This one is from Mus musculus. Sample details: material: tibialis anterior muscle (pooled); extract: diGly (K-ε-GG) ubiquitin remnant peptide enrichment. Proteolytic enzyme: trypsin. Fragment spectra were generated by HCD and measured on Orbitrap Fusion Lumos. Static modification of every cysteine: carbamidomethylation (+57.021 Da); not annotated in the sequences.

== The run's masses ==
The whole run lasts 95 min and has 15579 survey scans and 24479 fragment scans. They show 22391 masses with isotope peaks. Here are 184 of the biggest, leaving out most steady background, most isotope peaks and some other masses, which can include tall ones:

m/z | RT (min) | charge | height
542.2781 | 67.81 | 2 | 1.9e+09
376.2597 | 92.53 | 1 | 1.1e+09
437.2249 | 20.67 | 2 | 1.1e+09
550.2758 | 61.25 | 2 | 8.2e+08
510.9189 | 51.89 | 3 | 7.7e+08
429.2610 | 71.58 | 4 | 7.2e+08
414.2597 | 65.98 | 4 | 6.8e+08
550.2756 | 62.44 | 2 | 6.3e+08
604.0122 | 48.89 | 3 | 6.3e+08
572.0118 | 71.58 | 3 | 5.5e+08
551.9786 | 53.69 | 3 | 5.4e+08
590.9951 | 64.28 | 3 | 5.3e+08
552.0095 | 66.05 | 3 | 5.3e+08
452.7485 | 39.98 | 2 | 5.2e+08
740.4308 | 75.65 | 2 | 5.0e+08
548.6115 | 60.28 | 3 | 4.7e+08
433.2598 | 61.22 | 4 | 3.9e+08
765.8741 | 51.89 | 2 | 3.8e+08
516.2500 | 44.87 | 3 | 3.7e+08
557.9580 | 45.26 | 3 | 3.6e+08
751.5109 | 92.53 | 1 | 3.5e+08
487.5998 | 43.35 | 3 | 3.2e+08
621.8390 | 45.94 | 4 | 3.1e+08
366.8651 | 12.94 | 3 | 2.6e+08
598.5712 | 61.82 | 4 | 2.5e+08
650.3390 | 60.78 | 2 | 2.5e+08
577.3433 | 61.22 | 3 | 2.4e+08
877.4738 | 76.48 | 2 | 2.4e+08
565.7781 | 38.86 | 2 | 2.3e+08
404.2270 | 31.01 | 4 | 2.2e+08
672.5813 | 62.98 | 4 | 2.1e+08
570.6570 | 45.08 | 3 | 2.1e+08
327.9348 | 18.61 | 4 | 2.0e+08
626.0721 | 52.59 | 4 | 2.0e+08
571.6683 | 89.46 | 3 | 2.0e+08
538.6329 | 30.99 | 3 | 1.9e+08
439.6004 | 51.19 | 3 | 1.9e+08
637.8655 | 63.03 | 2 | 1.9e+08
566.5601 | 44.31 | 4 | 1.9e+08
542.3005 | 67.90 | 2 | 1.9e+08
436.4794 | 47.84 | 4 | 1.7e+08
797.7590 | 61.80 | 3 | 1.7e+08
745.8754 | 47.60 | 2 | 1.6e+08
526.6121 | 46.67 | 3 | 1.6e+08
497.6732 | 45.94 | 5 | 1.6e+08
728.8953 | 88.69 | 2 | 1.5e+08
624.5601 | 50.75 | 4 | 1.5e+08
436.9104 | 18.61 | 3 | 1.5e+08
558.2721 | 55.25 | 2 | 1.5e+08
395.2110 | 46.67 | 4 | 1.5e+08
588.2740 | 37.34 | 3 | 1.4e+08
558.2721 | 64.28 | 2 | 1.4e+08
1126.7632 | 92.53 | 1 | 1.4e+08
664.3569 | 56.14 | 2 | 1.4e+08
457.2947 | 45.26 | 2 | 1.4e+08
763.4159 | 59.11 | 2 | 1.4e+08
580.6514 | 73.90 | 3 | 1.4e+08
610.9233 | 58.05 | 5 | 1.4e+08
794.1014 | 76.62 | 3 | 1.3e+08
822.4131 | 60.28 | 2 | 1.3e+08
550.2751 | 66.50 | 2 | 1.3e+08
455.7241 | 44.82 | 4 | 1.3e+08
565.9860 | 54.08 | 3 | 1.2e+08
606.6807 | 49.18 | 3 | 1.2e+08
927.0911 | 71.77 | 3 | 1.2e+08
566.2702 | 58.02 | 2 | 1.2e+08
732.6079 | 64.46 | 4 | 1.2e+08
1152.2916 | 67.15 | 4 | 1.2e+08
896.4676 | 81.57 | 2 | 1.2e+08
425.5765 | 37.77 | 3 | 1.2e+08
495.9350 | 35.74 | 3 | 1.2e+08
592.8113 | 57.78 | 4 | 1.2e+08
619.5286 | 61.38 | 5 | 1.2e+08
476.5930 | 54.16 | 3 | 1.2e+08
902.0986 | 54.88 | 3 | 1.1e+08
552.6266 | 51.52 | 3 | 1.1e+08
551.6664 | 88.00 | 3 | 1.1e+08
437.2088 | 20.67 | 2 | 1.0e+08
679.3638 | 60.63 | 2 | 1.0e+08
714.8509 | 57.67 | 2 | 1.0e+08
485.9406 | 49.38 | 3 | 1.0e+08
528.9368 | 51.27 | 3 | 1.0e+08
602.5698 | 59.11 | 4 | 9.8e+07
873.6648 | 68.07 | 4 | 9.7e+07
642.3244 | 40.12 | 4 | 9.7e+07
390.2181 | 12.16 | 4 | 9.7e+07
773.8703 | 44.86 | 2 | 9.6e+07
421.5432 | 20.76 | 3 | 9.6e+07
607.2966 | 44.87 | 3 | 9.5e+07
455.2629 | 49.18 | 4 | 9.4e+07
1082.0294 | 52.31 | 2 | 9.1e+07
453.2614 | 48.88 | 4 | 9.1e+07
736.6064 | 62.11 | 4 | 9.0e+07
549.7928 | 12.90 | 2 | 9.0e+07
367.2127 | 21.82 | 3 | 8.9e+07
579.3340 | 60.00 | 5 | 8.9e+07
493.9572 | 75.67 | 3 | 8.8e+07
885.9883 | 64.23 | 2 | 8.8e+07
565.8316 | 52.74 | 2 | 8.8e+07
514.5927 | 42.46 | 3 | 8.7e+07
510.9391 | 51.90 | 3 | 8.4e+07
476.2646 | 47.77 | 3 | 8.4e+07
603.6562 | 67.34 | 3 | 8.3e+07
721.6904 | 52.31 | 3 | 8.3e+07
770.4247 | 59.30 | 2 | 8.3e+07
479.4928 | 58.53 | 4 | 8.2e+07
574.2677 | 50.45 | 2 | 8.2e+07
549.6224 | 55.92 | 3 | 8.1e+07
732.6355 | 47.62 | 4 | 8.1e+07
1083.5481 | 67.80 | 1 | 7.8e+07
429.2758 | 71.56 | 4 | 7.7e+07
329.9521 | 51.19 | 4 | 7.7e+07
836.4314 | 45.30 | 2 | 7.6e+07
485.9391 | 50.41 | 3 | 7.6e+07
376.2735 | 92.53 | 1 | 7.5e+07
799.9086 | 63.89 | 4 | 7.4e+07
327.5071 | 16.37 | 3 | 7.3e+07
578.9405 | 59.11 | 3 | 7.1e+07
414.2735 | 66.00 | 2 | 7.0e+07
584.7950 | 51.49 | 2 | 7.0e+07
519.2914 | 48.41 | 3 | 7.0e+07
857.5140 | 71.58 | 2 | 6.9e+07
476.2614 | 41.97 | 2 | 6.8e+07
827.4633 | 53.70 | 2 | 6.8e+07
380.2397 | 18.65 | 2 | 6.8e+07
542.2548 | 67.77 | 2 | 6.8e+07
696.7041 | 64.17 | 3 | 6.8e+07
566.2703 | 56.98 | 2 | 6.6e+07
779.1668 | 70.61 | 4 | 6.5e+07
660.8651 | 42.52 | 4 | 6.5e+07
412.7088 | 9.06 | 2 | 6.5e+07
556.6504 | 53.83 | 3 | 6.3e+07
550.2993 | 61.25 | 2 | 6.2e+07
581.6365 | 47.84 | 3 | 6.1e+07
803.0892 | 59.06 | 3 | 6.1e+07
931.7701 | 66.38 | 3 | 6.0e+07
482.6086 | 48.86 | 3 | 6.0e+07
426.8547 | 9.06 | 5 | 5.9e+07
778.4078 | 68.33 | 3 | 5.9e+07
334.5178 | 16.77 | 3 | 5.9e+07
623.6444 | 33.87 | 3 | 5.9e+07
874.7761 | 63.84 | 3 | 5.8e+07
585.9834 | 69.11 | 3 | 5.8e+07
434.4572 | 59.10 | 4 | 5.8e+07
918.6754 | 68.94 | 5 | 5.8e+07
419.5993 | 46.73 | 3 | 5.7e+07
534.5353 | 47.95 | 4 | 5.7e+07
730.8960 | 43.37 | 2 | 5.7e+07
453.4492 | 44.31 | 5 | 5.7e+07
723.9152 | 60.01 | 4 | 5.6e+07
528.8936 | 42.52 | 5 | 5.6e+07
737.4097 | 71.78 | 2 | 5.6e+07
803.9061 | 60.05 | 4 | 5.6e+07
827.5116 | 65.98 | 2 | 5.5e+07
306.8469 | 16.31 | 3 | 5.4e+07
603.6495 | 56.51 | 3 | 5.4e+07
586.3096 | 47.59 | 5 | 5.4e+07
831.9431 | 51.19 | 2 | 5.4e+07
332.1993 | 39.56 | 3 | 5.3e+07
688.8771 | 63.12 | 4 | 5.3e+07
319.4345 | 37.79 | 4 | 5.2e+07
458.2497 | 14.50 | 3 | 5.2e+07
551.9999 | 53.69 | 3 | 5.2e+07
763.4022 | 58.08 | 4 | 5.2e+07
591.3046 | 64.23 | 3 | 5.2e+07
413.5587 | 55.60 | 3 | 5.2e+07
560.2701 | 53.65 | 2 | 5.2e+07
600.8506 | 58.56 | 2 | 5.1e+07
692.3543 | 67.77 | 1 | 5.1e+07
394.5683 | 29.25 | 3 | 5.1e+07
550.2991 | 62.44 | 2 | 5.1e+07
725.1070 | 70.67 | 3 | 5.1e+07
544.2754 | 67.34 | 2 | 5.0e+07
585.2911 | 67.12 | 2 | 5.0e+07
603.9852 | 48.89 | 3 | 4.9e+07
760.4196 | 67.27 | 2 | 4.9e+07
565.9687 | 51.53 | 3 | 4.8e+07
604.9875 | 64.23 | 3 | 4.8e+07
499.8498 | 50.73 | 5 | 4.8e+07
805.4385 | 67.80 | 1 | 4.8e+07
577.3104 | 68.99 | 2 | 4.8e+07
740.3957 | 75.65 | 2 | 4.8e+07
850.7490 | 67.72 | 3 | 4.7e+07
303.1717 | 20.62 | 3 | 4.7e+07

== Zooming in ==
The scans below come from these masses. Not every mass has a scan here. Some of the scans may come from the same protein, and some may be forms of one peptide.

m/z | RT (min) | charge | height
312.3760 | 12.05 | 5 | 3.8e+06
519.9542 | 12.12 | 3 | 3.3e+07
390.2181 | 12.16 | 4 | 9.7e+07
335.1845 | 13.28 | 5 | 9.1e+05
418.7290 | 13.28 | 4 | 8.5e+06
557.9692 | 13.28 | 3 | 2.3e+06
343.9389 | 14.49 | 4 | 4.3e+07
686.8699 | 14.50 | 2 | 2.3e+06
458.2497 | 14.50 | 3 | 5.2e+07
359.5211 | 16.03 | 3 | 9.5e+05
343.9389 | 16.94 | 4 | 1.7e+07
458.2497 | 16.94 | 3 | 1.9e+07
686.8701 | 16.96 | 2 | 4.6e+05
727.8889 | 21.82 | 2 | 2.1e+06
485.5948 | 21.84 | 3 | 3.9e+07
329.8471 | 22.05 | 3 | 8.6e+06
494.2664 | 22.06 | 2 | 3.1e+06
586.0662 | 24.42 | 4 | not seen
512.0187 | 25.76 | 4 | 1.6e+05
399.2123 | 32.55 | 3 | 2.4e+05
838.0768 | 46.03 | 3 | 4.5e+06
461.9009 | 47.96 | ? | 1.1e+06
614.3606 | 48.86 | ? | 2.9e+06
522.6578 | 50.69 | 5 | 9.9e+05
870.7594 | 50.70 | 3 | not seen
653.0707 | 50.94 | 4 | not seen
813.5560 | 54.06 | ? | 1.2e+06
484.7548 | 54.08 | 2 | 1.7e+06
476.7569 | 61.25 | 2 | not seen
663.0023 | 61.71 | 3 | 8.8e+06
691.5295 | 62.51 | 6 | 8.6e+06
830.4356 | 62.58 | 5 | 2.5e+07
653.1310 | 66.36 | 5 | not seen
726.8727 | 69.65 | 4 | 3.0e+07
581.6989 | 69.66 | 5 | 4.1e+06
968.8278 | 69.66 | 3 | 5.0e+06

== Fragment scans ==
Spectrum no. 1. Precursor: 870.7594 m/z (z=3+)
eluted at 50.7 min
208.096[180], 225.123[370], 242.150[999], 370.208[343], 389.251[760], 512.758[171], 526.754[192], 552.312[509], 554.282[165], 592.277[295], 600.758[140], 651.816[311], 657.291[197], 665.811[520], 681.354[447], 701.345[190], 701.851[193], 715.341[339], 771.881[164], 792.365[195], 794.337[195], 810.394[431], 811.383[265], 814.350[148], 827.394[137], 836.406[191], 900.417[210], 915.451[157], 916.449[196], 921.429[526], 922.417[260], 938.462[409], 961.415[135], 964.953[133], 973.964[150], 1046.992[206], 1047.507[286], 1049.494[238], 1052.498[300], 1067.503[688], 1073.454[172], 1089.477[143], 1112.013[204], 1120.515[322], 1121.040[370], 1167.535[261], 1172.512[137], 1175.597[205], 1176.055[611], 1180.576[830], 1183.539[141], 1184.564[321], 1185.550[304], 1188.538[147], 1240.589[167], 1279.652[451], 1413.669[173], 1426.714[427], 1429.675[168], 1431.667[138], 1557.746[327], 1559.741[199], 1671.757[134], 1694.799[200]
Call: LQQFFNHHMFVLEQEEYK[GG]K selected as M+1
How sure: very high
From: Myosin-4 (Myh4, Q5SX39) (or a close relative)
Identified fragments:
mz,ion
389.251,y2
552.312,y3
681.354,y4
810.394,y5
938.462,y6
1067.503,y7
1180.576,y8
1279.652,y9
1426.714,y10
1557.746,y11
1694.799,y12
916.449,y13++
1046.992,y15++
1120.515,y16++
1184.564,y17++
242.150,b2
370.208,b3
915.451,b7
1052.498,b8
526.754,b8++
1183.539,b9
592.277,b9++
665.811,b10++
1429.675,b11
715.341,b11++
771.881,b12++
836.406,b13++
964.953,b15++
921.429,y6-NH3
1049.494,y7-H2O
1112.013,y16-NH3++
1176.055,y17-NH3++
225.123,b2-NH3
657.291,b10-NH3++
827.394,b13-H2O++

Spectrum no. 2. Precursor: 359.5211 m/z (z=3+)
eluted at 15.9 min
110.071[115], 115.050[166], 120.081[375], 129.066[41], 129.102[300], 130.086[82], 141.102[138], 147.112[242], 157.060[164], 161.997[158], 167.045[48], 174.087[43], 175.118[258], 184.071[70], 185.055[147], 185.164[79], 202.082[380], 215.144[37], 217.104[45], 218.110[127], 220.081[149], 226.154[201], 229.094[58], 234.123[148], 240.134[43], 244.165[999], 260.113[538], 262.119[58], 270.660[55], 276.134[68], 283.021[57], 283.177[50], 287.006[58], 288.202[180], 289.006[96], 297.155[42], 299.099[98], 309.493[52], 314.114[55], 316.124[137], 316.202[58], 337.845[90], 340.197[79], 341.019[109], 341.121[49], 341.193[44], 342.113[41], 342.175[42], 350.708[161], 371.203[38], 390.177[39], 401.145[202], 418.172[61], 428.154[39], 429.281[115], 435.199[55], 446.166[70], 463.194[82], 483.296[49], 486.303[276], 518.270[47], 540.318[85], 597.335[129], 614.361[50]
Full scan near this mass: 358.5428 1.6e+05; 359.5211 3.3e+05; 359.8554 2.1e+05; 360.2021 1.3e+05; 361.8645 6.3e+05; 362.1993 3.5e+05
Call: SNNFQK[GG]PK
How sure: very high
From: Myosin-4 (Myh4, Q5SX39) (or a close relative)
Identified fragments:
mz,ion
147.112,y1
244.165,y2
486.303,y3
614.361,y4
202.082,b2
316.124,b3
463.194,b4
129.102,y1-H2O
130.086,y1-NH3
226.154,y2-H2O
597.335,y4-NH3
184.071,b2-H2O
185.055,b2-NH3
299.099,b3-NH3
446.166,b4-NH3
174.087,a2
435.199,a4
390.177,int NFQ
518.270,int FQK[GG]
120.081,immonium F

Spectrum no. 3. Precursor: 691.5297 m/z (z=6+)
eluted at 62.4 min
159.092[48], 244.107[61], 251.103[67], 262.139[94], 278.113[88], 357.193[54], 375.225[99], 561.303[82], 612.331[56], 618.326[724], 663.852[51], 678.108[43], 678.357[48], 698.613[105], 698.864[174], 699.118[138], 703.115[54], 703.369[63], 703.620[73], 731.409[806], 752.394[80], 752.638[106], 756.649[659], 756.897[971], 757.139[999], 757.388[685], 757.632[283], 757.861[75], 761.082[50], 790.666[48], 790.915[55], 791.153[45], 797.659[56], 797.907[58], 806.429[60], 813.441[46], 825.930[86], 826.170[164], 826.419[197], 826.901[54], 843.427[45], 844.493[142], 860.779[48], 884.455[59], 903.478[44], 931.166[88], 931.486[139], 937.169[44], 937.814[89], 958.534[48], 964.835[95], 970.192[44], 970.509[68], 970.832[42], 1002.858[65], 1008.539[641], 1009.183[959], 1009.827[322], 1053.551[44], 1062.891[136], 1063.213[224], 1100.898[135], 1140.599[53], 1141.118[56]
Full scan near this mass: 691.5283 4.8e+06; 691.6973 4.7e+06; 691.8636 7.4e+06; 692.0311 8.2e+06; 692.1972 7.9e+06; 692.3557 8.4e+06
Call: SNNFQKPKPAKGKAEAHFSLVHYAGTVDYNIIGWLDK
How sure: high
From: Myosin-4 (Myh4, Q5SX39)
Identified fragments:
mz,ion
262.139,y2
375.225,y3
561.303,y4
618.326,y5
731.409,y6
844.493,y7
958.534,y8
813.441,b15++
1140.599,b21++
806.429,b22+++
860.779,b23+++
884.455,b24+++
903.478,b25+++
937.169,b26+++
970.192,b27+++
1008.539,b28+++
1062.891,b29+++
1100.898,b30+++
612.331,b11-NH3++
357.193,int IGW
159.092,immonium W

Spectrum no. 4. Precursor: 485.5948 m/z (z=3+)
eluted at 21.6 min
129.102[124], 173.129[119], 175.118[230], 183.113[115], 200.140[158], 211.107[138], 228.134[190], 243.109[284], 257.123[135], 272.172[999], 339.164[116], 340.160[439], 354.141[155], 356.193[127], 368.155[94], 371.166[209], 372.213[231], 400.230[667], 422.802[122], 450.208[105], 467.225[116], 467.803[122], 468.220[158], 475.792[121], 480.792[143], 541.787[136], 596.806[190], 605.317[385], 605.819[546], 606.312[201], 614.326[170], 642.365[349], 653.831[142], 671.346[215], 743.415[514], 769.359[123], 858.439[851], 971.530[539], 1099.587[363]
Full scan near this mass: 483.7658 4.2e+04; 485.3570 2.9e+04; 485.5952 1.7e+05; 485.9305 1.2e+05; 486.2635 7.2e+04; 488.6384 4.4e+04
Call: INQQLDTK[GG]QPR
How sure: very high
From: Myosin-4 (Myh4, Q5SX39) (or a close relative)
Identified fragments:
mz,ion
175.118,y1
272.172,y2
400.230,y3
642.365,y4
743.415,y5
372.213,y5++
858.439,y6
971.530,y7
1099.587,y8
614.326,y9++
671.346,y10++
228.134,b2
356.193,b3
541.787,y8-NH3++
605.317,y9-H2O++
211.107,b2-NH3
339.164,b3-NH3
467.225,b4-NH3
200.140,a2
243.109,int NQ
257.123,int QQ
371.166,int NQQ
605.819,y9-H2O++ isotope

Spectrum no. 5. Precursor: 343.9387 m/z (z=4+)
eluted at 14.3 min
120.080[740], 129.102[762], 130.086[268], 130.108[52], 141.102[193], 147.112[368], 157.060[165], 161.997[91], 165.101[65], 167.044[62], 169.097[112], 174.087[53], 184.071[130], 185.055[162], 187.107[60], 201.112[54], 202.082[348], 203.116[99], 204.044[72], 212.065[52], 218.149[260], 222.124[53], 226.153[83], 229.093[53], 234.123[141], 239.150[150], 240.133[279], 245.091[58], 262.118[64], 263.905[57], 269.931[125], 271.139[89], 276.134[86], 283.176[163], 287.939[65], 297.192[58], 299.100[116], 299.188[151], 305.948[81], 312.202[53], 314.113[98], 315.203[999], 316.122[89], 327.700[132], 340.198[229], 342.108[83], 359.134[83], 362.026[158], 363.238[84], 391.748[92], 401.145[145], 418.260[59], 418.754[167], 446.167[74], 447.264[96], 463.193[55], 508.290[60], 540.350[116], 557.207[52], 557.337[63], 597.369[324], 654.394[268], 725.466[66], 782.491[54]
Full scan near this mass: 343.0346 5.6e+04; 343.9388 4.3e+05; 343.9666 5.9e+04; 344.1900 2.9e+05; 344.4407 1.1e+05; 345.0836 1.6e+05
Against scan 2, this peptide measures about 296.18 Da heavier. Recurring here: scan 2's b2, b3, b4 and y1. Shifted by that mass: scan 2's y3 to 782.491 (y6 here).
Call: SNNFQKPK[GG]PAK
How sure: very high
From: Myosin-4 (Myh4, Q5SX39) (or a close relative)
Identified fragments:
mz,ion
147.112,y1
218.149,y2
315.203,y3
557.337,y4
654.394,y5
327.700,y5++
782.491,y6
391.748,y6++
202.082,b2
316.122,b3
463.193,b4
129.102,y1-H2O
130.086,y1-NH3
297.192,y3-H2O
447.264,y7-NH3++
184.071,b2-H2O
185.055,b2-NH3
299.100,b3-NH3
446.167,b4-NH3
174.087,a2
141.102,int PA-CO
169.097,int PA
226.153,int KP
229.093,int NN
234.123,int NF-CO
262.118,int NF
276.134,int FQ
312.202,int PK[GG]-CO
340.198,int PK[GG]
508.290,int PK[GG]PA
120.080,immonium F

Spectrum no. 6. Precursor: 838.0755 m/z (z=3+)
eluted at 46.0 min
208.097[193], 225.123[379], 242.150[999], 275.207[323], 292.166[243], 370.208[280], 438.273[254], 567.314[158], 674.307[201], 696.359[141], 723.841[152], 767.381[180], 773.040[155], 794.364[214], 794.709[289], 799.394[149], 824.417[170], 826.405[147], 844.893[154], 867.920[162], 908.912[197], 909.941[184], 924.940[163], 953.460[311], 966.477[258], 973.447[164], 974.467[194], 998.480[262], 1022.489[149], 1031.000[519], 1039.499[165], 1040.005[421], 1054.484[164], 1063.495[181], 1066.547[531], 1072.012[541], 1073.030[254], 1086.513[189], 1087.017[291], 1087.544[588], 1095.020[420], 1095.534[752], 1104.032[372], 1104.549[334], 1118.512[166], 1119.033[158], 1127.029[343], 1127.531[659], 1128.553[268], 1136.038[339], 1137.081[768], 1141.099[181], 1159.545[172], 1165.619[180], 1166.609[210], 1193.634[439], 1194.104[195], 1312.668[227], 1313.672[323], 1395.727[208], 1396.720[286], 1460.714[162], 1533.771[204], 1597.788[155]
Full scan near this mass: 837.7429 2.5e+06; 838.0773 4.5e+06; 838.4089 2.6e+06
Call: LQQFFN[Deamidated]HHM[Oxidation]FVLEQEEYKK
How sure: very low
From: Myosin-4 (Myh4, Q5SX39) (or a close relative), if the peptide is right
Identified fragments:
mz,ion
275.207,y2
438.273,y3
567.314,y4
696.359,y5
824.417,y6
953.460,y7
1066.547,y8
1165.619,y9
1312.668,y10
924.940,y14++
998.480,y15++
1072.012,y16++
1136.038,y17++
242.150,b2
370.208,b3
674.307,b10++
723.841,b11++
844.893,b13++
908.912,b14++
973.447,b15++
1395.727,y11-CH4SO
966.477,y15-CH4SO++
1040.005,y16-CH4SO++
1063.495,y16-NH3++
1104.032,y17-CH4SO++
1127.029,y17-H2O++
1127.531,y17-NH3++
225.123,b2-NH3
292.166,int YK
1313.672,y10 isotope
1396.720,y11-CH4SO isotope

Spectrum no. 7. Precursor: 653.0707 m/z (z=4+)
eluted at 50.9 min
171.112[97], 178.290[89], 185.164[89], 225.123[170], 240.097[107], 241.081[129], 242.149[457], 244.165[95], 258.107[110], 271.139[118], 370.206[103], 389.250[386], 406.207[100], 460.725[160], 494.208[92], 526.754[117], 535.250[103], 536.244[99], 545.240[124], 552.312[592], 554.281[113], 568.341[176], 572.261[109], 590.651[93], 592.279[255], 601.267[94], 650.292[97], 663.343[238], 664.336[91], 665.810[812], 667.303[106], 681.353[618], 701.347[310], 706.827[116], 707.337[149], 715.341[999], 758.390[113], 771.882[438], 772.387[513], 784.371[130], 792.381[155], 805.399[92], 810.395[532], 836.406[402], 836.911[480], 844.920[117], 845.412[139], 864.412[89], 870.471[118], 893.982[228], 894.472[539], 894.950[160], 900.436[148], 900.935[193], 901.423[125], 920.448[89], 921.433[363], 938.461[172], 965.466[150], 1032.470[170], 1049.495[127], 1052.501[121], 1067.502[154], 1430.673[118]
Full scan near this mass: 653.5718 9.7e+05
Call: LQQFFNHHMFVLEQEEYKK[GG]
How sure: low
Not ruled out: LQQFFNHHMFVLEQEEYK[GG]K, low
The doubt is over which residue is modified.
From: Myosin-4 (Myh4, Q5SX39) (or a close relative)
Identified fragments (first sequence):
mz,ion
389.250,y2
552.312,y3
681.353,y4
810.395,y5
938.461,y6
1067.502,y7
242.149,b2
370.206,b3
664.336,b5
1052.501,b8
526.754,b8++
592.279,b9++
665.810,b10++
715.341,b11++
771.882,b12++
836.406,b13++
900.436,b14++
663.343,y4-H2O
792.381,y5-H2O
920.448,y6-H2O
921.433,y6-NH3
460.725,y6-H2O++
1049.495,y7-H2O
225.123,b2-NH3
706.827,b11-NH3++
240.097,int EQ-H2O
258.107,int EQ
772.387,b12++ isotope
836.911,b13++ isotope
900.935,b14++ isotope

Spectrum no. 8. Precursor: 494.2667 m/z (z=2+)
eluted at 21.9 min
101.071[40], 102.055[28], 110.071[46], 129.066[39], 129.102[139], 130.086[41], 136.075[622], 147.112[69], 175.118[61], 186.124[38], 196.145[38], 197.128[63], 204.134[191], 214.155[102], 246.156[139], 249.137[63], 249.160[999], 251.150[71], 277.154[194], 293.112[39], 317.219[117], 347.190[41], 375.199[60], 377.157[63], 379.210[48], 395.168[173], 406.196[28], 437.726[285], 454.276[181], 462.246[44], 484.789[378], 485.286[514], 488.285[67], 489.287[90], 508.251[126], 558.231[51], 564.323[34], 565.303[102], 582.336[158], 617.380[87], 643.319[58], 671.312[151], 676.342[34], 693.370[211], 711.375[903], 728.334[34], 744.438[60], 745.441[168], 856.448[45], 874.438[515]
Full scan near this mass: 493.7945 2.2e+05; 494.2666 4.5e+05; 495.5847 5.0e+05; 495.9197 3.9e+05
Call: LYEQHLGK
How sure: very high
From: Myosin-4 (Myh4, Q5SX39) (or a close relative)
Identified fragments:
mz,ion
147.112,y1
204.134,y2
317.219,y3
454.276,y4
582.336,y5
711.375,y6
874.438,y7
437.726,y7++
277.154,b2
406.196,b3
671.312,b5
129.102,y1-H2O
130.086,y1-NH3
186.124,y2-H2O
565.303,y5-NH3
693.370,y6-H2O
347.190,y6-H2O++
249.160,a2
643.319,a5
251.150,int HL
293.112,int YE
377.157,int EQH-H2O
379.210,int QHL
395.168,int EQH
508.251,int EQHL
558.231,int YEQH
101.071,immonium Q
102.055,immonium E
110.071,immonium H
136.075,immonium Y

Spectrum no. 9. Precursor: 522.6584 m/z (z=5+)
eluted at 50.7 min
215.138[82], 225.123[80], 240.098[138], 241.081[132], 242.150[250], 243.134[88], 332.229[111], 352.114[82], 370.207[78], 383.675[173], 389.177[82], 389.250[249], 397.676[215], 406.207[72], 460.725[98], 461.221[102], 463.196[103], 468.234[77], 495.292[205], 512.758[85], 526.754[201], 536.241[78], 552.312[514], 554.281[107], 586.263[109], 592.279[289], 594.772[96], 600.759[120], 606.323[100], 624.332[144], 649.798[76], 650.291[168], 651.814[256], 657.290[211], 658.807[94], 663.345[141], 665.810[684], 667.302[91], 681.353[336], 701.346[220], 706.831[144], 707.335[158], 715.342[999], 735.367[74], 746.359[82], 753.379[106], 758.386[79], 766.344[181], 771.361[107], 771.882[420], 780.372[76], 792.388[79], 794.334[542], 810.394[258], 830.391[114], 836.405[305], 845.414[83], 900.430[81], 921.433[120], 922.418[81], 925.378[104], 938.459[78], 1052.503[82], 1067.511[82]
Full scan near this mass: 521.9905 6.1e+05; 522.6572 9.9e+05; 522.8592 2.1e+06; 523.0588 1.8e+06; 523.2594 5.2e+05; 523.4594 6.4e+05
Call: LQQFFNHHMFVLEQEEYK[GG]K
How sure: high
Not ruled out: LQQFFNHHMFVLEQEEYKK[GG], very low
The doubt is over which residue is modified.
From: Myosin-4 (Myh4, Q5SX39) (or a close relative)
Identified fragments (first sequence):
mz,ion
389.250,y2
552.312,y3
681.353,y4
810.394,y5
938.459,y6
242.150,b2
370.207,b3
1052.503,b8
526.754,b8++
592.279,b9++
665.810,b10++
715.342,b11++
771.882,b12++
836.405,b13++
900.430,b14++
663.345,y4-H2O
792.388,y5-H2O
921.433,y6-NH3
460.725,y6-H2O++
461.221,y6-NH3++
225.123,b2-NH3
657.290,b10-NH3++
706.831,b11-NH3++
215.138,int LE-CO
243.134,int LE
406.207,int YK[GG]
707.335,b11-NH3++ isotope

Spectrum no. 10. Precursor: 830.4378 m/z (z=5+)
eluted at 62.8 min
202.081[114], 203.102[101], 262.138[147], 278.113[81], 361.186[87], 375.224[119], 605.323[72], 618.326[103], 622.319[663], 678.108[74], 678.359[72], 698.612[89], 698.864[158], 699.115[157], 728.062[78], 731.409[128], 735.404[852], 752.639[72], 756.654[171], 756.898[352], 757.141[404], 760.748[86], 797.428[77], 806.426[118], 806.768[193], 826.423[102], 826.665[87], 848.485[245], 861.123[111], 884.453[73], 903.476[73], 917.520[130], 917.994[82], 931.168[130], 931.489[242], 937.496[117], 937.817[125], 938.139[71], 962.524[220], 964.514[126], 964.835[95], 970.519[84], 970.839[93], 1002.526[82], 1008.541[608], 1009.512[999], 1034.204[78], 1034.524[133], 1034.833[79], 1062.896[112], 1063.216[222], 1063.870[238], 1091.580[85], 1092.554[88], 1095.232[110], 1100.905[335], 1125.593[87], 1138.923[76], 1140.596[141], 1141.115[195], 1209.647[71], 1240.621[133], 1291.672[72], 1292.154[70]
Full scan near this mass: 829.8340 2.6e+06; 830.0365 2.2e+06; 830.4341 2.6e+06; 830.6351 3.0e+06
Call: SNNFQKPKPAKGKAEAHFSLVHYAGTVDYNIIGW[Trp->Kynurenin]LDK
How sure: low
From: Myosin-4 (Myh4, Q5SX39), if the peptide is right
Identified fragments:
mz,ion
262.138,y2
375.224,y3
622.319,y5
735.404,y6
848.485,y7
962.524,y8
1125.593,y9
1240.621,y10
202.081,b2
1034.524,b19++
1140.596,b21++
760.748,b21+++
806.426,b22+++
884.453,b24+++
903.476,b25+++
1008.541,b28+++
1062.896,b29+++
1100.905,b30+++
361.186,int IGW[Trp->Kynurenin]

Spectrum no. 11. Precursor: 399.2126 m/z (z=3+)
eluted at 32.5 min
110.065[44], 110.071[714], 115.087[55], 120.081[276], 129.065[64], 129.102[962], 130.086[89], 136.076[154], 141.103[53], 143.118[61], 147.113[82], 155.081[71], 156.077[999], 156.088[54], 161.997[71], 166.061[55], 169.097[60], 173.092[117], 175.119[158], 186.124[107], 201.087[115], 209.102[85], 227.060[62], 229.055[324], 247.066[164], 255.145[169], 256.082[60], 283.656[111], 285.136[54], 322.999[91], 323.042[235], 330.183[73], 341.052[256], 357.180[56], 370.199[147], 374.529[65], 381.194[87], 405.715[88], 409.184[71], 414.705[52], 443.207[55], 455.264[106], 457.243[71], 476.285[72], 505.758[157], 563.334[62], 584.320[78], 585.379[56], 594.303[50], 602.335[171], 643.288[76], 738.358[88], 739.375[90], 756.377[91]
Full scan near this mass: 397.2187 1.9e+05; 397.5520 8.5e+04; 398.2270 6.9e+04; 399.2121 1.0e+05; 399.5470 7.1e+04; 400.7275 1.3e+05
Call: GKAEAHFSLVH
How sure: very high
From: Myosin-4 (Myh4, Q5SX39) (or a close relative)
Identified fragments:
mz,ion
156.077,y1
255.145,y2
455.264,y4
602.335,y5
370.199,y6++
405.715,y7++
505.758,y9++
186.124,b2
457.243,b5
594.303,b6
414.705,b8++
584.320,y5-H2O
169.097,b2-NH3
120.081,b3-H2O++
173.092,int AE-CO
201.087,int AE
209.102,int AH
285.136,int HF
409.184,int AEAH
443.207,int AHFS
110.071,immonium H

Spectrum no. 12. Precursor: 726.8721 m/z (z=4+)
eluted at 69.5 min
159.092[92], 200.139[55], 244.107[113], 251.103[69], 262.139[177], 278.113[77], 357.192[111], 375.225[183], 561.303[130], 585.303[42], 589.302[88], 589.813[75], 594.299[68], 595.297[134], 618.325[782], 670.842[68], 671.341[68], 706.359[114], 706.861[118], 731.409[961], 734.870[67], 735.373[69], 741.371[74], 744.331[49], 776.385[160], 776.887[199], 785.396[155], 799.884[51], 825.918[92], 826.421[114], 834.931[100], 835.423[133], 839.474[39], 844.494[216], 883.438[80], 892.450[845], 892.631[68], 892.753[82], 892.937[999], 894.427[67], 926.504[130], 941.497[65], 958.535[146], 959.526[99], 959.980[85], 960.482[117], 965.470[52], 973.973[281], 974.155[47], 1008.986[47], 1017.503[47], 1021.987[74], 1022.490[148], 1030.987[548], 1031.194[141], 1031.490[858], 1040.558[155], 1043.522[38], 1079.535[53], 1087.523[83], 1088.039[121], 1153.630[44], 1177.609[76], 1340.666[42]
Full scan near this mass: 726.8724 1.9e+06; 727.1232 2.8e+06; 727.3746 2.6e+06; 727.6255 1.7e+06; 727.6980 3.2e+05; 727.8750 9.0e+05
Relative to scan 3, this peptide measures about 1239.68 Da lighter. The peaks in common include that scan's y2, y3, y4, y5, y6, y7 and y8.
Call: GKAEAHFSLVHYAGTVDYNIIGWLDK
How sure: very high
From: Myosin-4 (Myh4, Q5SX39)
Identified fragments:
mz,ion
262.139,y2
375.225,y3
561.303,y4
618.325,y5
731.409,y6
844.494,y7
958.535,y8
883.438,y23+++
594.299,b6
741.371,b7
941.497,b9
1040.558,b10
1177.609,b11
589.302,b11++
1340.666,b12
670.842,b12++
706.359,b13++
734.870,b14++
785.396,b15++
834.931,b16++
892.450,b17++
595.297,b17+++
973.973,b18++
1030.987,b19++
1087.523,b20++
776.385,b15-H2O++
776.887,b15-NH3++
825.918,b16-H2O++
826.421,b16-NH3++
965.470,b18-NH3++
1021.987,b19-H2O++
1022.490,b19-NH3++
200.139,int KA
244.107,int GW
278.113,int YN
357.192,int IGW
159.092,immonium W
671.341,b12++ isotope
706.861,b13++ isotope
735.373,b14++ isotope
1031.490,b19++ isotope

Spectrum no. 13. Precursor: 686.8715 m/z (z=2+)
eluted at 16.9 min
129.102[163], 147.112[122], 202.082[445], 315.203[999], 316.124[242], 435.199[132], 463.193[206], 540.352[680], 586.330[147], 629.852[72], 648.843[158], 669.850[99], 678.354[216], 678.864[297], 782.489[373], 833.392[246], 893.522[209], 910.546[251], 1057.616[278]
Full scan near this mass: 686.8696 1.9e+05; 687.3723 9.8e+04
Same neutral mass as scan 5, in a different charge state, but 3 min later. A modification may sit on another residue here, which would move the fragments between the two sites. Recurring here: scan 5's b2, b3, b4, y1, y3 and y6.
Call: SNNFQK[GG]PKPAK
How sure: very high
From: Myosin-4 (Myh4, Q5SX39) (or a close relative)
Identified fragments:
mz,ion
147.112,y1
315.203,y3
540.352,y5
782.489,y6
910.546,y7
1057.616,y8
586.330,y9++
202.082,b2
316.124,b3
463.193,b4
833.392,b6
129.102,y1-H2O
893.522,y7-NH3
435.199,a4
678.354,p-NH3++

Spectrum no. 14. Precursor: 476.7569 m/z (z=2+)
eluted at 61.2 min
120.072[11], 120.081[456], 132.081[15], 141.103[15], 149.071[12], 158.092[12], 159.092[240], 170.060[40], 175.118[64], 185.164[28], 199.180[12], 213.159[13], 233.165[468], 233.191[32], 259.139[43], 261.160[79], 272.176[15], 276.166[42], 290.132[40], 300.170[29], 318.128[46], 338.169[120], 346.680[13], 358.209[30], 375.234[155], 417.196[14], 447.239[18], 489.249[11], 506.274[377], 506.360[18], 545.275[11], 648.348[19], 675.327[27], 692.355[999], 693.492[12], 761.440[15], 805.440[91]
Call: FLWMVTR
How sure: very high
From: Myosin-4 (Myh4, Q5SX39) (or a close relative)
Identified fragments:
mz,ion
175.118,y1
276.166,y2
375.234,y3
506.274,y4
692.355,y5
346.680,y5++
805.440,y6
261.160,b2
447.239,b3
158.092,y1-NH3
259.139,y2-NH3
358.209,y3-NH3
489.249,y4-NH3
675.327,y5-NH3
338.169,y5-NH3++
233.165,a2
272.176,int LW-CO
290.132,int WM-CO
300.170,int LW
318.128,int WM
417.196,int WMV
120.081,immonium F
159.092,immonium W

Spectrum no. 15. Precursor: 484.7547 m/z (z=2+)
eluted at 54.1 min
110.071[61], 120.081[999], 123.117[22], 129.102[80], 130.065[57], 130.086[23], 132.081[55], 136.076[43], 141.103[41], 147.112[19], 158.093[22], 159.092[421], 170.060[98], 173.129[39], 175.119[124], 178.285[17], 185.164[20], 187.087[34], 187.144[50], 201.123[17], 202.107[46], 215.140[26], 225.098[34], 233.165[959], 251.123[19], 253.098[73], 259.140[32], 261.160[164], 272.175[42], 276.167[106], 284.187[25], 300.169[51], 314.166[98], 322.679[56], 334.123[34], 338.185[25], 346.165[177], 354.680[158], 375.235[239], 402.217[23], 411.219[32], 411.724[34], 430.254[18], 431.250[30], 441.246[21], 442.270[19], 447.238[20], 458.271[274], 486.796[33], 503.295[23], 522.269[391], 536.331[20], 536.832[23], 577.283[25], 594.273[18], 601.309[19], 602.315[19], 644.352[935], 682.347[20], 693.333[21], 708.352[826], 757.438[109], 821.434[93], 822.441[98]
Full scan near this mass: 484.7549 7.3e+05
Compared with scan 14, the neutral mass is about 16.00 Da heavier. Recurring here: that scan's b2, b3, y1, y2 and y3. Shifted by that mass, divided by the ion's charge: scan 14's y4 to 522.269, y5 to 708.352, y5++ to 354.680, y6 to 821.434.
Call: FLWM[Oxidation]VTR
How sure: very high
From: Myosin-4 (Myh4, Q5SX39) (or a close relative)
Identified fragments:
mz,ion
175.119,y1
276.167,y2
375.235,y3
522.269,y4
708.352,y5
354.680,y5++
821.434,y6
411.219,y6++
261.160,b2
447.238,b3
594.273,b4
693.333,b5
158.093,y1-NH3
259.140,y2-NH3
458.271,y4-CH4SO
644.352,y5-CH4SO
322.679,y5-CH4SO++
346.165,y5-NH3++
757.438,y6-CH4SO
402.217,y6-H2O++
233.165,a2
173.129,int VT-CO
201.123,int VT
272.175,int LW-CO
300.169,int LW
334.123,int WM[Oxidation]
120.081,immonium F
159.092,immonium W
411.724,y6++ isotope
822.441,y6 isotope

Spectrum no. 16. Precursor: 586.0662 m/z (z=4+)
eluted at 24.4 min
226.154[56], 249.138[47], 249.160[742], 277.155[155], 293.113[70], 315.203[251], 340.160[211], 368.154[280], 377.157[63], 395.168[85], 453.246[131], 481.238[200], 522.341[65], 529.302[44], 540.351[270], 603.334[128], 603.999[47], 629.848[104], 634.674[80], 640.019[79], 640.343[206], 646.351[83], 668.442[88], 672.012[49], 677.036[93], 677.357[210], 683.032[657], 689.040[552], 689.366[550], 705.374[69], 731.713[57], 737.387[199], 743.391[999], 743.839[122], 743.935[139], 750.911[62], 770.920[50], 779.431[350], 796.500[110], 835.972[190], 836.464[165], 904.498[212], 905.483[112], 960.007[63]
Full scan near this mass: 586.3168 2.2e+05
Call: LYEQHLGK[GG]SNNFQKPKPAK
How sure: very high
From: Myosin-4 (Myh4, Q5SX39) (or a close relative)
Identified fragments:
mz,ion
315.203,y3
540.351,y5
668.442,y6
796.500,y7
529.302,y9++
629.848,y11++
750.911,y12++
779.431,y13++
835.972,y14++
904.498,y15++
603.334,y15+++
689.040,y17+++
743.391,y18+++
277.155,b2
770.920,y13-NH3++
960.007,y16-NH3++
249.160,a2
226.154,int KP
293.113,int YE
377.157,int EQH-H2O
395.168,int EQH

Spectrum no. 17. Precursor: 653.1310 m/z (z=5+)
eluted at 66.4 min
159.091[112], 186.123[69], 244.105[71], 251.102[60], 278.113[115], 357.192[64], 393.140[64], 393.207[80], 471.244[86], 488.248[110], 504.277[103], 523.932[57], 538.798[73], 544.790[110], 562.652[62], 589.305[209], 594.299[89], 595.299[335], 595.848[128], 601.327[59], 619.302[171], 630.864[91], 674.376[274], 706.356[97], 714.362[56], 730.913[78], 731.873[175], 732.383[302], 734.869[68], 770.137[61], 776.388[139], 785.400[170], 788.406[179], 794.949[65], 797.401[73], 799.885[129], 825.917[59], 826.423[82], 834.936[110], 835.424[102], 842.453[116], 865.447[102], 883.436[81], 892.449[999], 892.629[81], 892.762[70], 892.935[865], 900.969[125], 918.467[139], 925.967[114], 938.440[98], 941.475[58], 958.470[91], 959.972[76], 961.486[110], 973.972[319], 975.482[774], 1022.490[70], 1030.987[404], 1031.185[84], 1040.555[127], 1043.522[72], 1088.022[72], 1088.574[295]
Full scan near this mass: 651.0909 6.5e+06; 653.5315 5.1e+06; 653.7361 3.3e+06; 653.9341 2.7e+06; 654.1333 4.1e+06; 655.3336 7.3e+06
Relative to scan 12, this peptide measures about 357.16 Da heavier. The peaks in common include that scan's b13++, b14++, b15++, b16++, b17++, b17+++, b18++ and b19++. Shifted by that mass: that scan's y2 to 619.302 (y4 here), y3 to 732.383 (y5 here), y4 to 918.467 (y6 here), y5 to 975.482 (y7 here), y6 to 1088.574 (y8 here).
Call: GKAEAHFSLVHYAGTVDYNIIGWLDK[GG]N[Deamidated]K
How sure: moderate
From: Myosin-4 (Myh4, Q5SX39), if the peptide is right
Identified fragments:
mz,ion
504.277,y3
619.302,y4
732.383,y5
918.467,y6
975.482,y7
488.248,y7++
1088.574,y8
544.790,y8++
601.327,y9++
797.401,y12++
925.967,y15++
961.486,y16++
186.123,b2
594.299,b6
941.475,b9
471.244,b9++
1040.555,b10
589.305,b11++
393.207,b11+++
706.356,b13++
734.869,b14++
785.400,b15++
523.932,b15+++
834.936,b16++
892.449,b17++
595.299,b17+++
973.972,b18++
1030.987,b19++
958.470,y7-NH3
776.388,b15-H2O++
825.917,b16-H2O++
826.423,b16-NH3++
883.436,b17-H2O++
1022.490,b19-NH3++
244.105,int GW
278.113,int YN
357.192,int IGW
393.140,int DYN
159.091,immonium W

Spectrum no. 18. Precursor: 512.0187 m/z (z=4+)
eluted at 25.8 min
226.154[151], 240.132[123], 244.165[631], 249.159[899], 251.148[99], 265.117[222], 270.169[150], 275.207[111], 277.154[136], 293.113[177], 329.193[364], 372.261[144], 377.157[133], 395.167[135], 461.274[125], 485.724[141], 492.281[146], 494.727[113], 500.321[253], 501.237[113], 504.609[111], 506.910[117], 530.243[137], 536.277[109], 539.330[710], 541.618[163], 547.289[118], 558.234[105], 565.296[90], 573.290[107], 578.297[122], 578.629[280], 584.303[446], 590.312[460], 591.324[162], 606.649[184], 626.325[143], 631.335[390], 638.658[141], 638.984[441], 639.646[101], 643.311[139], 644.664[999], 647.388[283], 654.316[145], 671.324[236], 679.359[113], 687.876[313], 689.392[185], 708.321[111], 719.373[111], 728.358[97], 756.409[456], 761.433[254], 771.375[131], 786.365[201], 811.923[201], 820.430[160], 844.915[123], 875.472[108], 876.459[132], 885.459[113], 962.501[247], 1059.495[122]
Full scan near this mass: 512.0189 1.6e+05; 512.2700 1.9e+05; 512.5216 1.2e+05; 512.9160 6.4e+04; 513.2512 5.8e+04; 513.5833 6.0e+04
Against scan 16, the neutral mass is about 296.19 Da lighter. Shared peaks include scan 16's b2. Moved by the same mass, divided by the ion's charge: scan 16's y5 to 244.165 (y2 here), y6 to 372.261 (y3 here), y7 to 500.321 (y4 here), y13++ to 631.335 (y10++ here), y14++ to 687.876 (y11++ here).
Call: LYEQHLGK[GG]SNNFQKPK
How sure: very high
From: Myosin-4 (Myh4, Q5SX39) (or a close relative)
Identified fragments:
mz,ion
244.165,y2
372.261,y3
500.321,y4
647.388,y5
761.433,y6
875.472,y7
962.501,y8
631.335,y10++
687.876,y11++
756.409,y12++
504.609,y12+++
820.430,y13++
547.289,y13+++
590.312,y14+++
644.664,y15+++
277.154,b2
671.324,b5
226.154,y2-H2O
679.359,y11-NH3++
811.923,y13-NH3++
876.459,y14-NH3++
249.159,a2
251.148,int HL
265.117,int YE-CO
293.113,int YE
377.157,int EQH-H2O
395.167,int EQH
558.234,int YEQH

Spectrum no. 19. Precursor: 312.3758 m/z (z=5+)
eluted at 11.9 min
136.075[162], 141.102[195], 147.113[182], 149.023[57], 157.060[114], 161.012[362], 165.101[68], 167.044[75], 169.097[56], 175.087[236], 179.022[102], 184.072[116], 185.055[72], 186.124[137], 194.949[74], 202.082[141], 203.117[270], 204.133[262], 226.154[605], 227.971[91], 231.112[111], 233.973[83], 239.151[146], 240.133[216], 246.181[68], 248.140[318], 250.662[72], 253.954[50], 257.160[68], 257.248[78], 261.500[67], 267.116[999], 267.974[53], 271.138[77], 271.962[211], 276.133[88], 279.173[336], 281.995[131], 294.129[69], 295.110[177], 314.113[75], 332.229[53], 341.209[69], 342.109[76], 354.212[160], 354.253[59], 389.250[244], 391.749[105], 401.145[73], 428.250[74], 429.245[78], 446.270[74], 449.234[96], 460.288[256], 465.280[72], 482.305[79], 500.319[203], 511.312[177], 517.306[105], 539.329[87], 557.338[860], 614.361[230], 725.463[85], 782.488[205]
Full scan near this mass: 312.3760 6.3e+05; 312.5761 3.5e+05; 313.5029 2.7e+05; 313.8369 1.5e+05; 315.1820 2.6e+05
Relative to scan 13, the neutral mass is about 185.11 Da heavier. Shared peaks include that scan's b2 and y1. Moved by the same mass: scan 13's y3 to 500.319 (y5 here), y5 to 725.463 (y7 here).
Call: SNNFQK[GG]PKPAKGK
How sure: low
Not ruled out: SNNFQKPKPAK[GG]GK, very low; SNNFQKPK[GG]PAKGK, very low
The doubt is over which residue is modified.
From: Myosin-4 (Myh4, Q5SX39) (or a close relative)
Identified fragments (first sequence):
mz,ion
147.113,y1
204.133,y2
332.229,y3
500.319,y5
250.662,y5++
725.463,y7
202.082,b2
186.124,y2-H2O
184.072,b2-H2O
185.055,b2-NH3

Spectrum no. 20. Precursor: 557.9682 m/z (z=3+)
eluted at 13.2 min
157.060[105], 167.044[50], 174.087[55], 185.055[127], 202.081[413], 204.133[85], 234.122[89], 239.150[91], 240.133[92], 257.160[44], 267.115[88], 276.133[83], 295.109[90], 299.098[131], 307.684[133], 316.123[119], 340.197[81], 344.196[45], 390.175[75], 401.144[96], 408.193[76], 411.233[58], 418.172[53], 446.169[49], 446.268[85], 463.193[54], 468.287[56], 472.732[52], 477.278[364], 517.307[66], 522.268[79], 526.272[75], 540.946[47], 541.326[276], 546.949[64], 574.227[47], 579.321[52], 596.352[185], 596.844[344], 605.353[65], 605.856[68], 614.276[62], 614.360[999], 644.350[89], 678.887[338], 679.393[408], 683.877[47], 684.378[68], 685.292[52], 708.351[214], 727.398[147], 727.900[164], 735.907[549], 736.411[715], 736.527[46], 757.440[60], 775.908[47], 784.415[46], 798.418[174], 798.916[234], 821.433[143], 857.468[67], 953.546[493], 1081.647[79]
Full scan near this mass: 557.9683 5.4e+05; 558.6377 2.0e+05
Against scan 13, this peptide measures about 299.15 Da heavier. The peaks in common include scan 13's b2, b3 and b4. Moved by the same mass, divided by the ion's charge: scan 13's y1 to 446.268 (y3 here), y3 to 614.360 (y5 here), y6 to 1081.647 (y8 here), y9++ to 735.907 (y11++ here).
Call: SNNFQKPK[GG]PAK[GG]GK
How sure: high
From: Myosin-4 (Myh4, Q5SX39) (or a close relative)
Identified fragments:
mz,ion
204.133,y2
446.268,y3
517.307,y4
614.360,y5
307.684,y5++
953.546,y7
477.278,y7++
1081.647,y8
541.326,y8++
605.353,y9++
678.887,y10++
735.907,y11++
202.081,b2
316.123,b3
463.193,b4
596.844,y9-NH3++
727.398,y11-NH3++
784.415,y12-NH3++
185.055,b2-NH3
299.098,b3-NH3
446.169,b4-NH3
574.227,b5-NH3
174.087,a2
257.160,int QK
276.133,int FQ
340.197,int PK[GG]
390.175,int NFQ
411.233,int K[GG]PA
468.287,int KPK[GG]
596.352,int QKPK[GG]
605.856,y9++ isotope
679.393,y10++ isotope
727.900,y11-NH3++ isotope
736.411,y11++ isotope

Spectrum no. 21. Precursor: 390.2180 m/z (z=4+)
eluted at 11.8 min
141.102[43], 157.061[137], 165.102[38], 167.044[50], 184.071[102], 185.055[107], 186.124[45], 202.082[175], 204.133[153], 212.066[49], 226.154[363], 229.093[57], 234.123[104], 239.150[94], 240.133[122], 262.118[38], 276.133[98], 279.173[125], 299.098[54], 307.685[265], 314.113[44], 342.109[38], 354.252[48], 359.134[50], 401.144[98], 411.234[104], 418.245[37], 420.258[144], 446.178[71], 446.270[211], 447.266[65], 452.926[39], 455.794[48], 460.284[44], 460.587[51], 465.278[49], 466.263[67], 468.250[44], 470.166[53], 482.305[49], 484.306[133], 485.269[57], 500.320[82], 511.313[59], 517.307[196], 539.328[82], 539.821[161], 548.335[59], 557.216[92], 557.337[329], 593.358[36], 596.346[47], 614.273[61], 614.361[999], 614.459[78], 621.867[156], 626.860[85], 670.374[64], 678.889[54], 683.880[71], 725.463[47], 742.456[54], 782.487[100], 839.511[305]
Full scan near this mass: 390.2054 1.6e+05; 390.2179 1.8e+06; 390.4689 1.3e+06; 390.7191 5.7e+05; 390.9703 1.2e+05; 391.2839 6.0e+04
Against scan 20, this peptide measures about 114.04 Da lighter. Recurring here: scan 20's b2, y2, y3, y4, y5 and y5++. Moved by the same mass, divided by the ion's charge: that scan's y7 to 839.511, y7++ to 420.258, y8++ to 484.306, y9++ to 548.335, y10++ to 621.867.
Call: SNNFQKPKPAK[GG]GK
How sure: very high
From: Myosin-4 (Myh4, Q5SX39) (or a close relative)
Identified fragments:
mz,ion
204.133,y2
446.270,y3
517.307,y4
614.361,y5
307.685,y5++
742.456,y6
839.511,y7
420.258,y7++
484.306,y8++
548.335,y9++
621.867,y10++
678.889,y11++
452.926,y11+++
202.082,b2
186.124,y2-H2O
539.821,y9-NH3++
670.374,y11-NH3++
184.071,b2-H2O
185.055,b2-NH3
299.098,b3-NH3
226.154,int KP
229.093,int NN
234.123,int NF-CO
262.118,int NF
276.133,int FQ
411.234,int PAK[GG]
482.305,int QKPK
539.328,int KPAK[GG]

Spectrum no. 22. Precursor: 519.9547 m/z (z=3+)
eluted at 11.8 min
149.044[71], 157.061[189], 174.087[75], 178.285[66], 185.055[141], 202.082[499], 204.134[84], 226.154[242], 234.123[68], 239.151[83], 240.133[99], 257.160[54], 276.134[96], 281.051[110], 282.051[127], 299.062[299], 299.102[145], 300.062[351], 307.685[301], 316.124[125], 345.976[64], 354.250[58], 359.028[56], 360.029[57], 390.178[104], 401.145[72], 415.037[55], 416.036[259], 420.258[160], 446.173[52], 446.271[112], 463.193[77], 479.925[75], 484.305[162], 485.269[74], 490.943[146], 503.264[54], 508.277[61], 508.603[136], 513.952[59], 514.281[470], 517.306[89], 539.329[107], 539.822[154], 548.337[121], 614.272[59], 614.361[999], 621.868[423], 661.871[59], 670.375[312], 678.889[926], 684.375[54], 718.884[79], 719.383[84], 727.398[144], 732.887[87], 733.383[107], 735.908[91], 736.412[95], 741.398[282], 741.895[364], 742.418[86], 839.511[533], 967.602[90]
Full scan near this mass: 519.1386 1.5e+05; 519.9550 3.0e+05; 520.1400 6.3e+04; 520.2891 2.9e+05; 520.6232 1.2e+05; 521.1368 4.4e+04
The same neutral mass as scan 21, in a different charge state and at about the same time. Shared peaks include that scan's y5, y5++, y7, y7++, y8++, y9++, y10++ and y11++.
Call: SNNFQKPKPAK[GG]GK
How sure: high
Not ruled out: SNNFQKPKPAKGK[GG], very low
The doubt is over which residue is modified.
From: Myosin-4 (Myh4, Q5SX39) (or a close relative)
Identified fragments (first sequence):
mz,ion
204.134,y2
446.271,y3
517.306,y4
614.361,y5
307.685,y5++
839.511,y7
420.258,y7++
967.602,y8
484.305,y8++
548.337,y9++
621.868,y10++
678.889,y11++
735.908,y12++
490.943,y12+++
202.082,b2
316.124,b3
463.193,b4
539.822,y9-NH3++
670.375,y11-NH3++
727.398,y12-NH3++
185.055,b2-NH3
299.102,b3-NH3
174.087,a2
513.952,p-H2O+++
514.281,p-NH3+++
226.154,int KP
257.160,int QK
276.134,int FQ
354.250,int KPK
390.178,int NFQ
539.329,int KPAK[GG]
736.412,y12++ isotope

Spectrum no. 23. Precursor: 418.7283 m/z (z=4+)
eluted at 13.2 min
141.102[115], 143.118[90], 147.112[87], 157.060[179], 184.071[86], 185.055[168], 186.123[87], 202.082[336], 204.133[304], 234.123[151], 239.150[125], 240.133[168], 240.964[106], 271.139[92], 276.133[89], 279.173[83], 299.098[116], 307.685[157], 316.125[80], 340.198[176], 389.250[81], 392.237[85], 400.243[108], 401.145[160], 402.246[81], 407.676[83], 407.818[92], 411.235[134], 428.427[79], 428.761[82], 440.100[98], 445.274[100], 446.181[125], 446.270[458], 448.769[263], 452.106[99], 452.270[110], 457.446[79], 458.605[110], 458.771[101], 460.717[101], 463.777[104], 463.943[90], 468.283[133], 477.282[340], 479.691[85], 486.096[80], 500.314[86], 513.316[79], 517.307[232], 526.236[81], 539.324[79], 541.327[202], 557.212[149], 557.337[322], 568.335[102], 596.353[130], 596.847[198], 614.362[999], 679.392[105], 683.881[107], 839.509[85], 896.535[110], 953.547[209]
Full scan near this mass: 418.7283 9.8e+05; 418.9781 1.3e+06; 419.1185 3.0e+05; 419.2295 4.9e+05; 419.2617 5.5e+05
The same neutral mass as scan 20, at another charge and at about the same time. Recurring here: that scan's y2, y3, y4, y5, y5++, y7, y7++ and y8++.
Call: SNNFQKPK[GG]PAK[GG]GK
How sure: high
From: Myosin-4 (Myh4, Q5SX39) (or a close relative)
Identified fragments:
mz,ion
147.112,y1
204.133,y2
446.270,y3
517.307,y4
614.362,y5
307.685,y5++
953.547,y7
477.282,y7++
541.327,y8++
202.082,b2
316.125,b3
186.123,y2-H2O
596.847,y9-NH3++
184.071,b2-H2O
185.055,b2-NH3
299.098,b3-NH3
276.133,int FQ
340.198,int PK[GG]
411.235,int K[GG]PA
596.353,int QKPK[GG]

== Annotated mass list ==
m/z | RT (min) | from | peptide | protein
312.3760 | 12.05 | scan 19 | SNNFQK[GG]PKPAKGK (site uncertain) | Myh4 (or a close relative)
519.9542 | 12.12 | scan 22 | SNNFQKPKPAK[GG]GK (site uncertain) | Myh4 (or a close relative)
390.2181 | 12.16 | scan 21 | SNNFQKPKPAK[GG]GK | Myh4 (or a close relative)
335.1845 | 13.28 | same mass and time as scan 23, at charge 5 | SNNFQKPK[GG]PAK[GG]GK | Myh4 (or a close relative)
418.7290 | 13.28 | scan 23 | SNNFQKPK[GG]PAK[GG]GK | Myh4 (or a close relative)
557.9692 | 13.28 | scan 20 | SNNFQKPK[GG]PAK[GG]GK | Myh4 (or a close relative)
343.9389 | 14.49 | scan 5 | SNNFQKPK[GG]PAK | Myh4 (or a close relative)
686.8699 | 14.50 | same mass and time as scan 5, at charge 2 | SNNFQKPK[GG]PAK | Myh4 (or a close relative)
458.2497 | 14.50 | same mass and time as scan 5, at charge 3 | SNNFQKPK[GG]PAK | Myh4 (or a close relative)
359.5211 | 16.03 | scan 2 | SNNFQK[GG]PK | Myh4 (or a close relative)
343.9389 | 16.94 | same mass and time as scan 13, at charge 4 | SNNFQK[GG]PKPAK | Myh4 (or a close relative)
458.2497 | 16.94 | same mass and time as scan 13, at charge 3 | SNNFQK[GG]PKPAK | Myh4 (or a close relative)
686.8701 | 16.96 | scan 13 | SNNFQK[GG]PKPAK | Myh4 (or a close relative)
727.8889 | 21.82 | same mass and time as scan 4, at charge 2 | INQQLDTK[GG]QPR | Myh4 (or a close relative)
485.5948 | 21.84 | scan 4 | INQQLDTK[GG]QPR | Myh4 (or a close relative)
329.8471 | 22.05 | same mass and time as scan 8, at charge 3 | LYEQHLGK | Myh4 (or a close relative)
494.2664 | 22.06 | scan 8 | LYEQHLGK | Myh4 (or a close relative)
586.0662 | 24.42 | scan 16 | LYEQHLGK[GG]SNNFQKPKPAK | Myh4 (or a close relative)
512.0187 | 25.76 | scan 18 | LYEQHLGK[GG]SNNFQKPK | Myh4 (or a close relative)
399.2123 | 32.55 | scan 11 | GKAEAHFSLVH | Myh4 (or a close relative)
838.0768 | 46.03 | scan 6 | LQQFFN[Deamidated]HHM[Oxidation]FVLEQEEYKK (only a guess) | Myh4 (or a close relative), if the peptide is right
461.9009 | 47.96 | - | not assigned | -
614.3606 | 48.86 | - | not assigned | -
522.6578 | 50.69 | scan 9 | LQQFFNHHMFVLEQEEYK[GG]K (site uncertain) | Myh4 (or a close relative)
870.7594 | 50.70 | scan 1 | LQQFFNHHMFVLEQEEYK[GG]K selected as M+1 | Myh4 (or a close relative)
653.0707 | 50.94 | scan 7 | LQQFFNHHMFVLEQEEYKK[GG] (site uncertain) | Myh4 (or a close relative)
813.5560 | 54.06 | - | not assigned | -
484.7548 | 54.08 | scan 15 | FLWM[Oxidation]VTR | Myh4 (or a close relative)
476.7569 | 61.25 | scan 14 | FLWMVTR | Myh4 (or a close relative)
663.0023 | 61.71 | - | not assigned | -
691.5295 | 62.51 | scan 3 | SNNFQKPKPAKGKAEAHFSLVHYAGTVDYNIIGWLDK | Myh4
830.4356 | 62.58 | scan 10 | SNNFQKPKPAKGKAEAHFSLVHYAGTVDYNIIGW[Trp->Kynurenin]LDK (only a guess) | Myh4, if the peptide is right
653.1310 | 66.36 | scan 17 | GKAEAHFSLVHYAGTVDYNIIGWLDK[GG]N[Deamidated]K (uncertain) | Myh4, if the peptide is right
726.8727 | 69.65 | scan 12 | GKAEAHFSLVHYAGTVDYNIIGWLDK | Myh4
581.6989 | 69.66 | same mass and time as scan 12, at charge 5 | GKAEAHFSLVHYAGTVDYNIIGWLDK | Myh4
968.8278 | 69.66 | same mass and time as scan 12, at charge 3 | GKAEAHFSLVHYAGTVDYNIIGWLDK | Myh4

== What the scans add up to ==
- Scans 1, 2, 3, 4, 5, 7, 8, 9, 11, 12, 13, 14, 15, 16, 18, 19, 20, 21, 22 and 23: 12 peptides of Myosin-4 (Myh4, Q5SX39). These scans cover residues 439-456, 488-506 and 555-599 of its 1939 residues. 10 of the peptides could also come from a close relative. Scans 6, 10 and 17 may belong here too.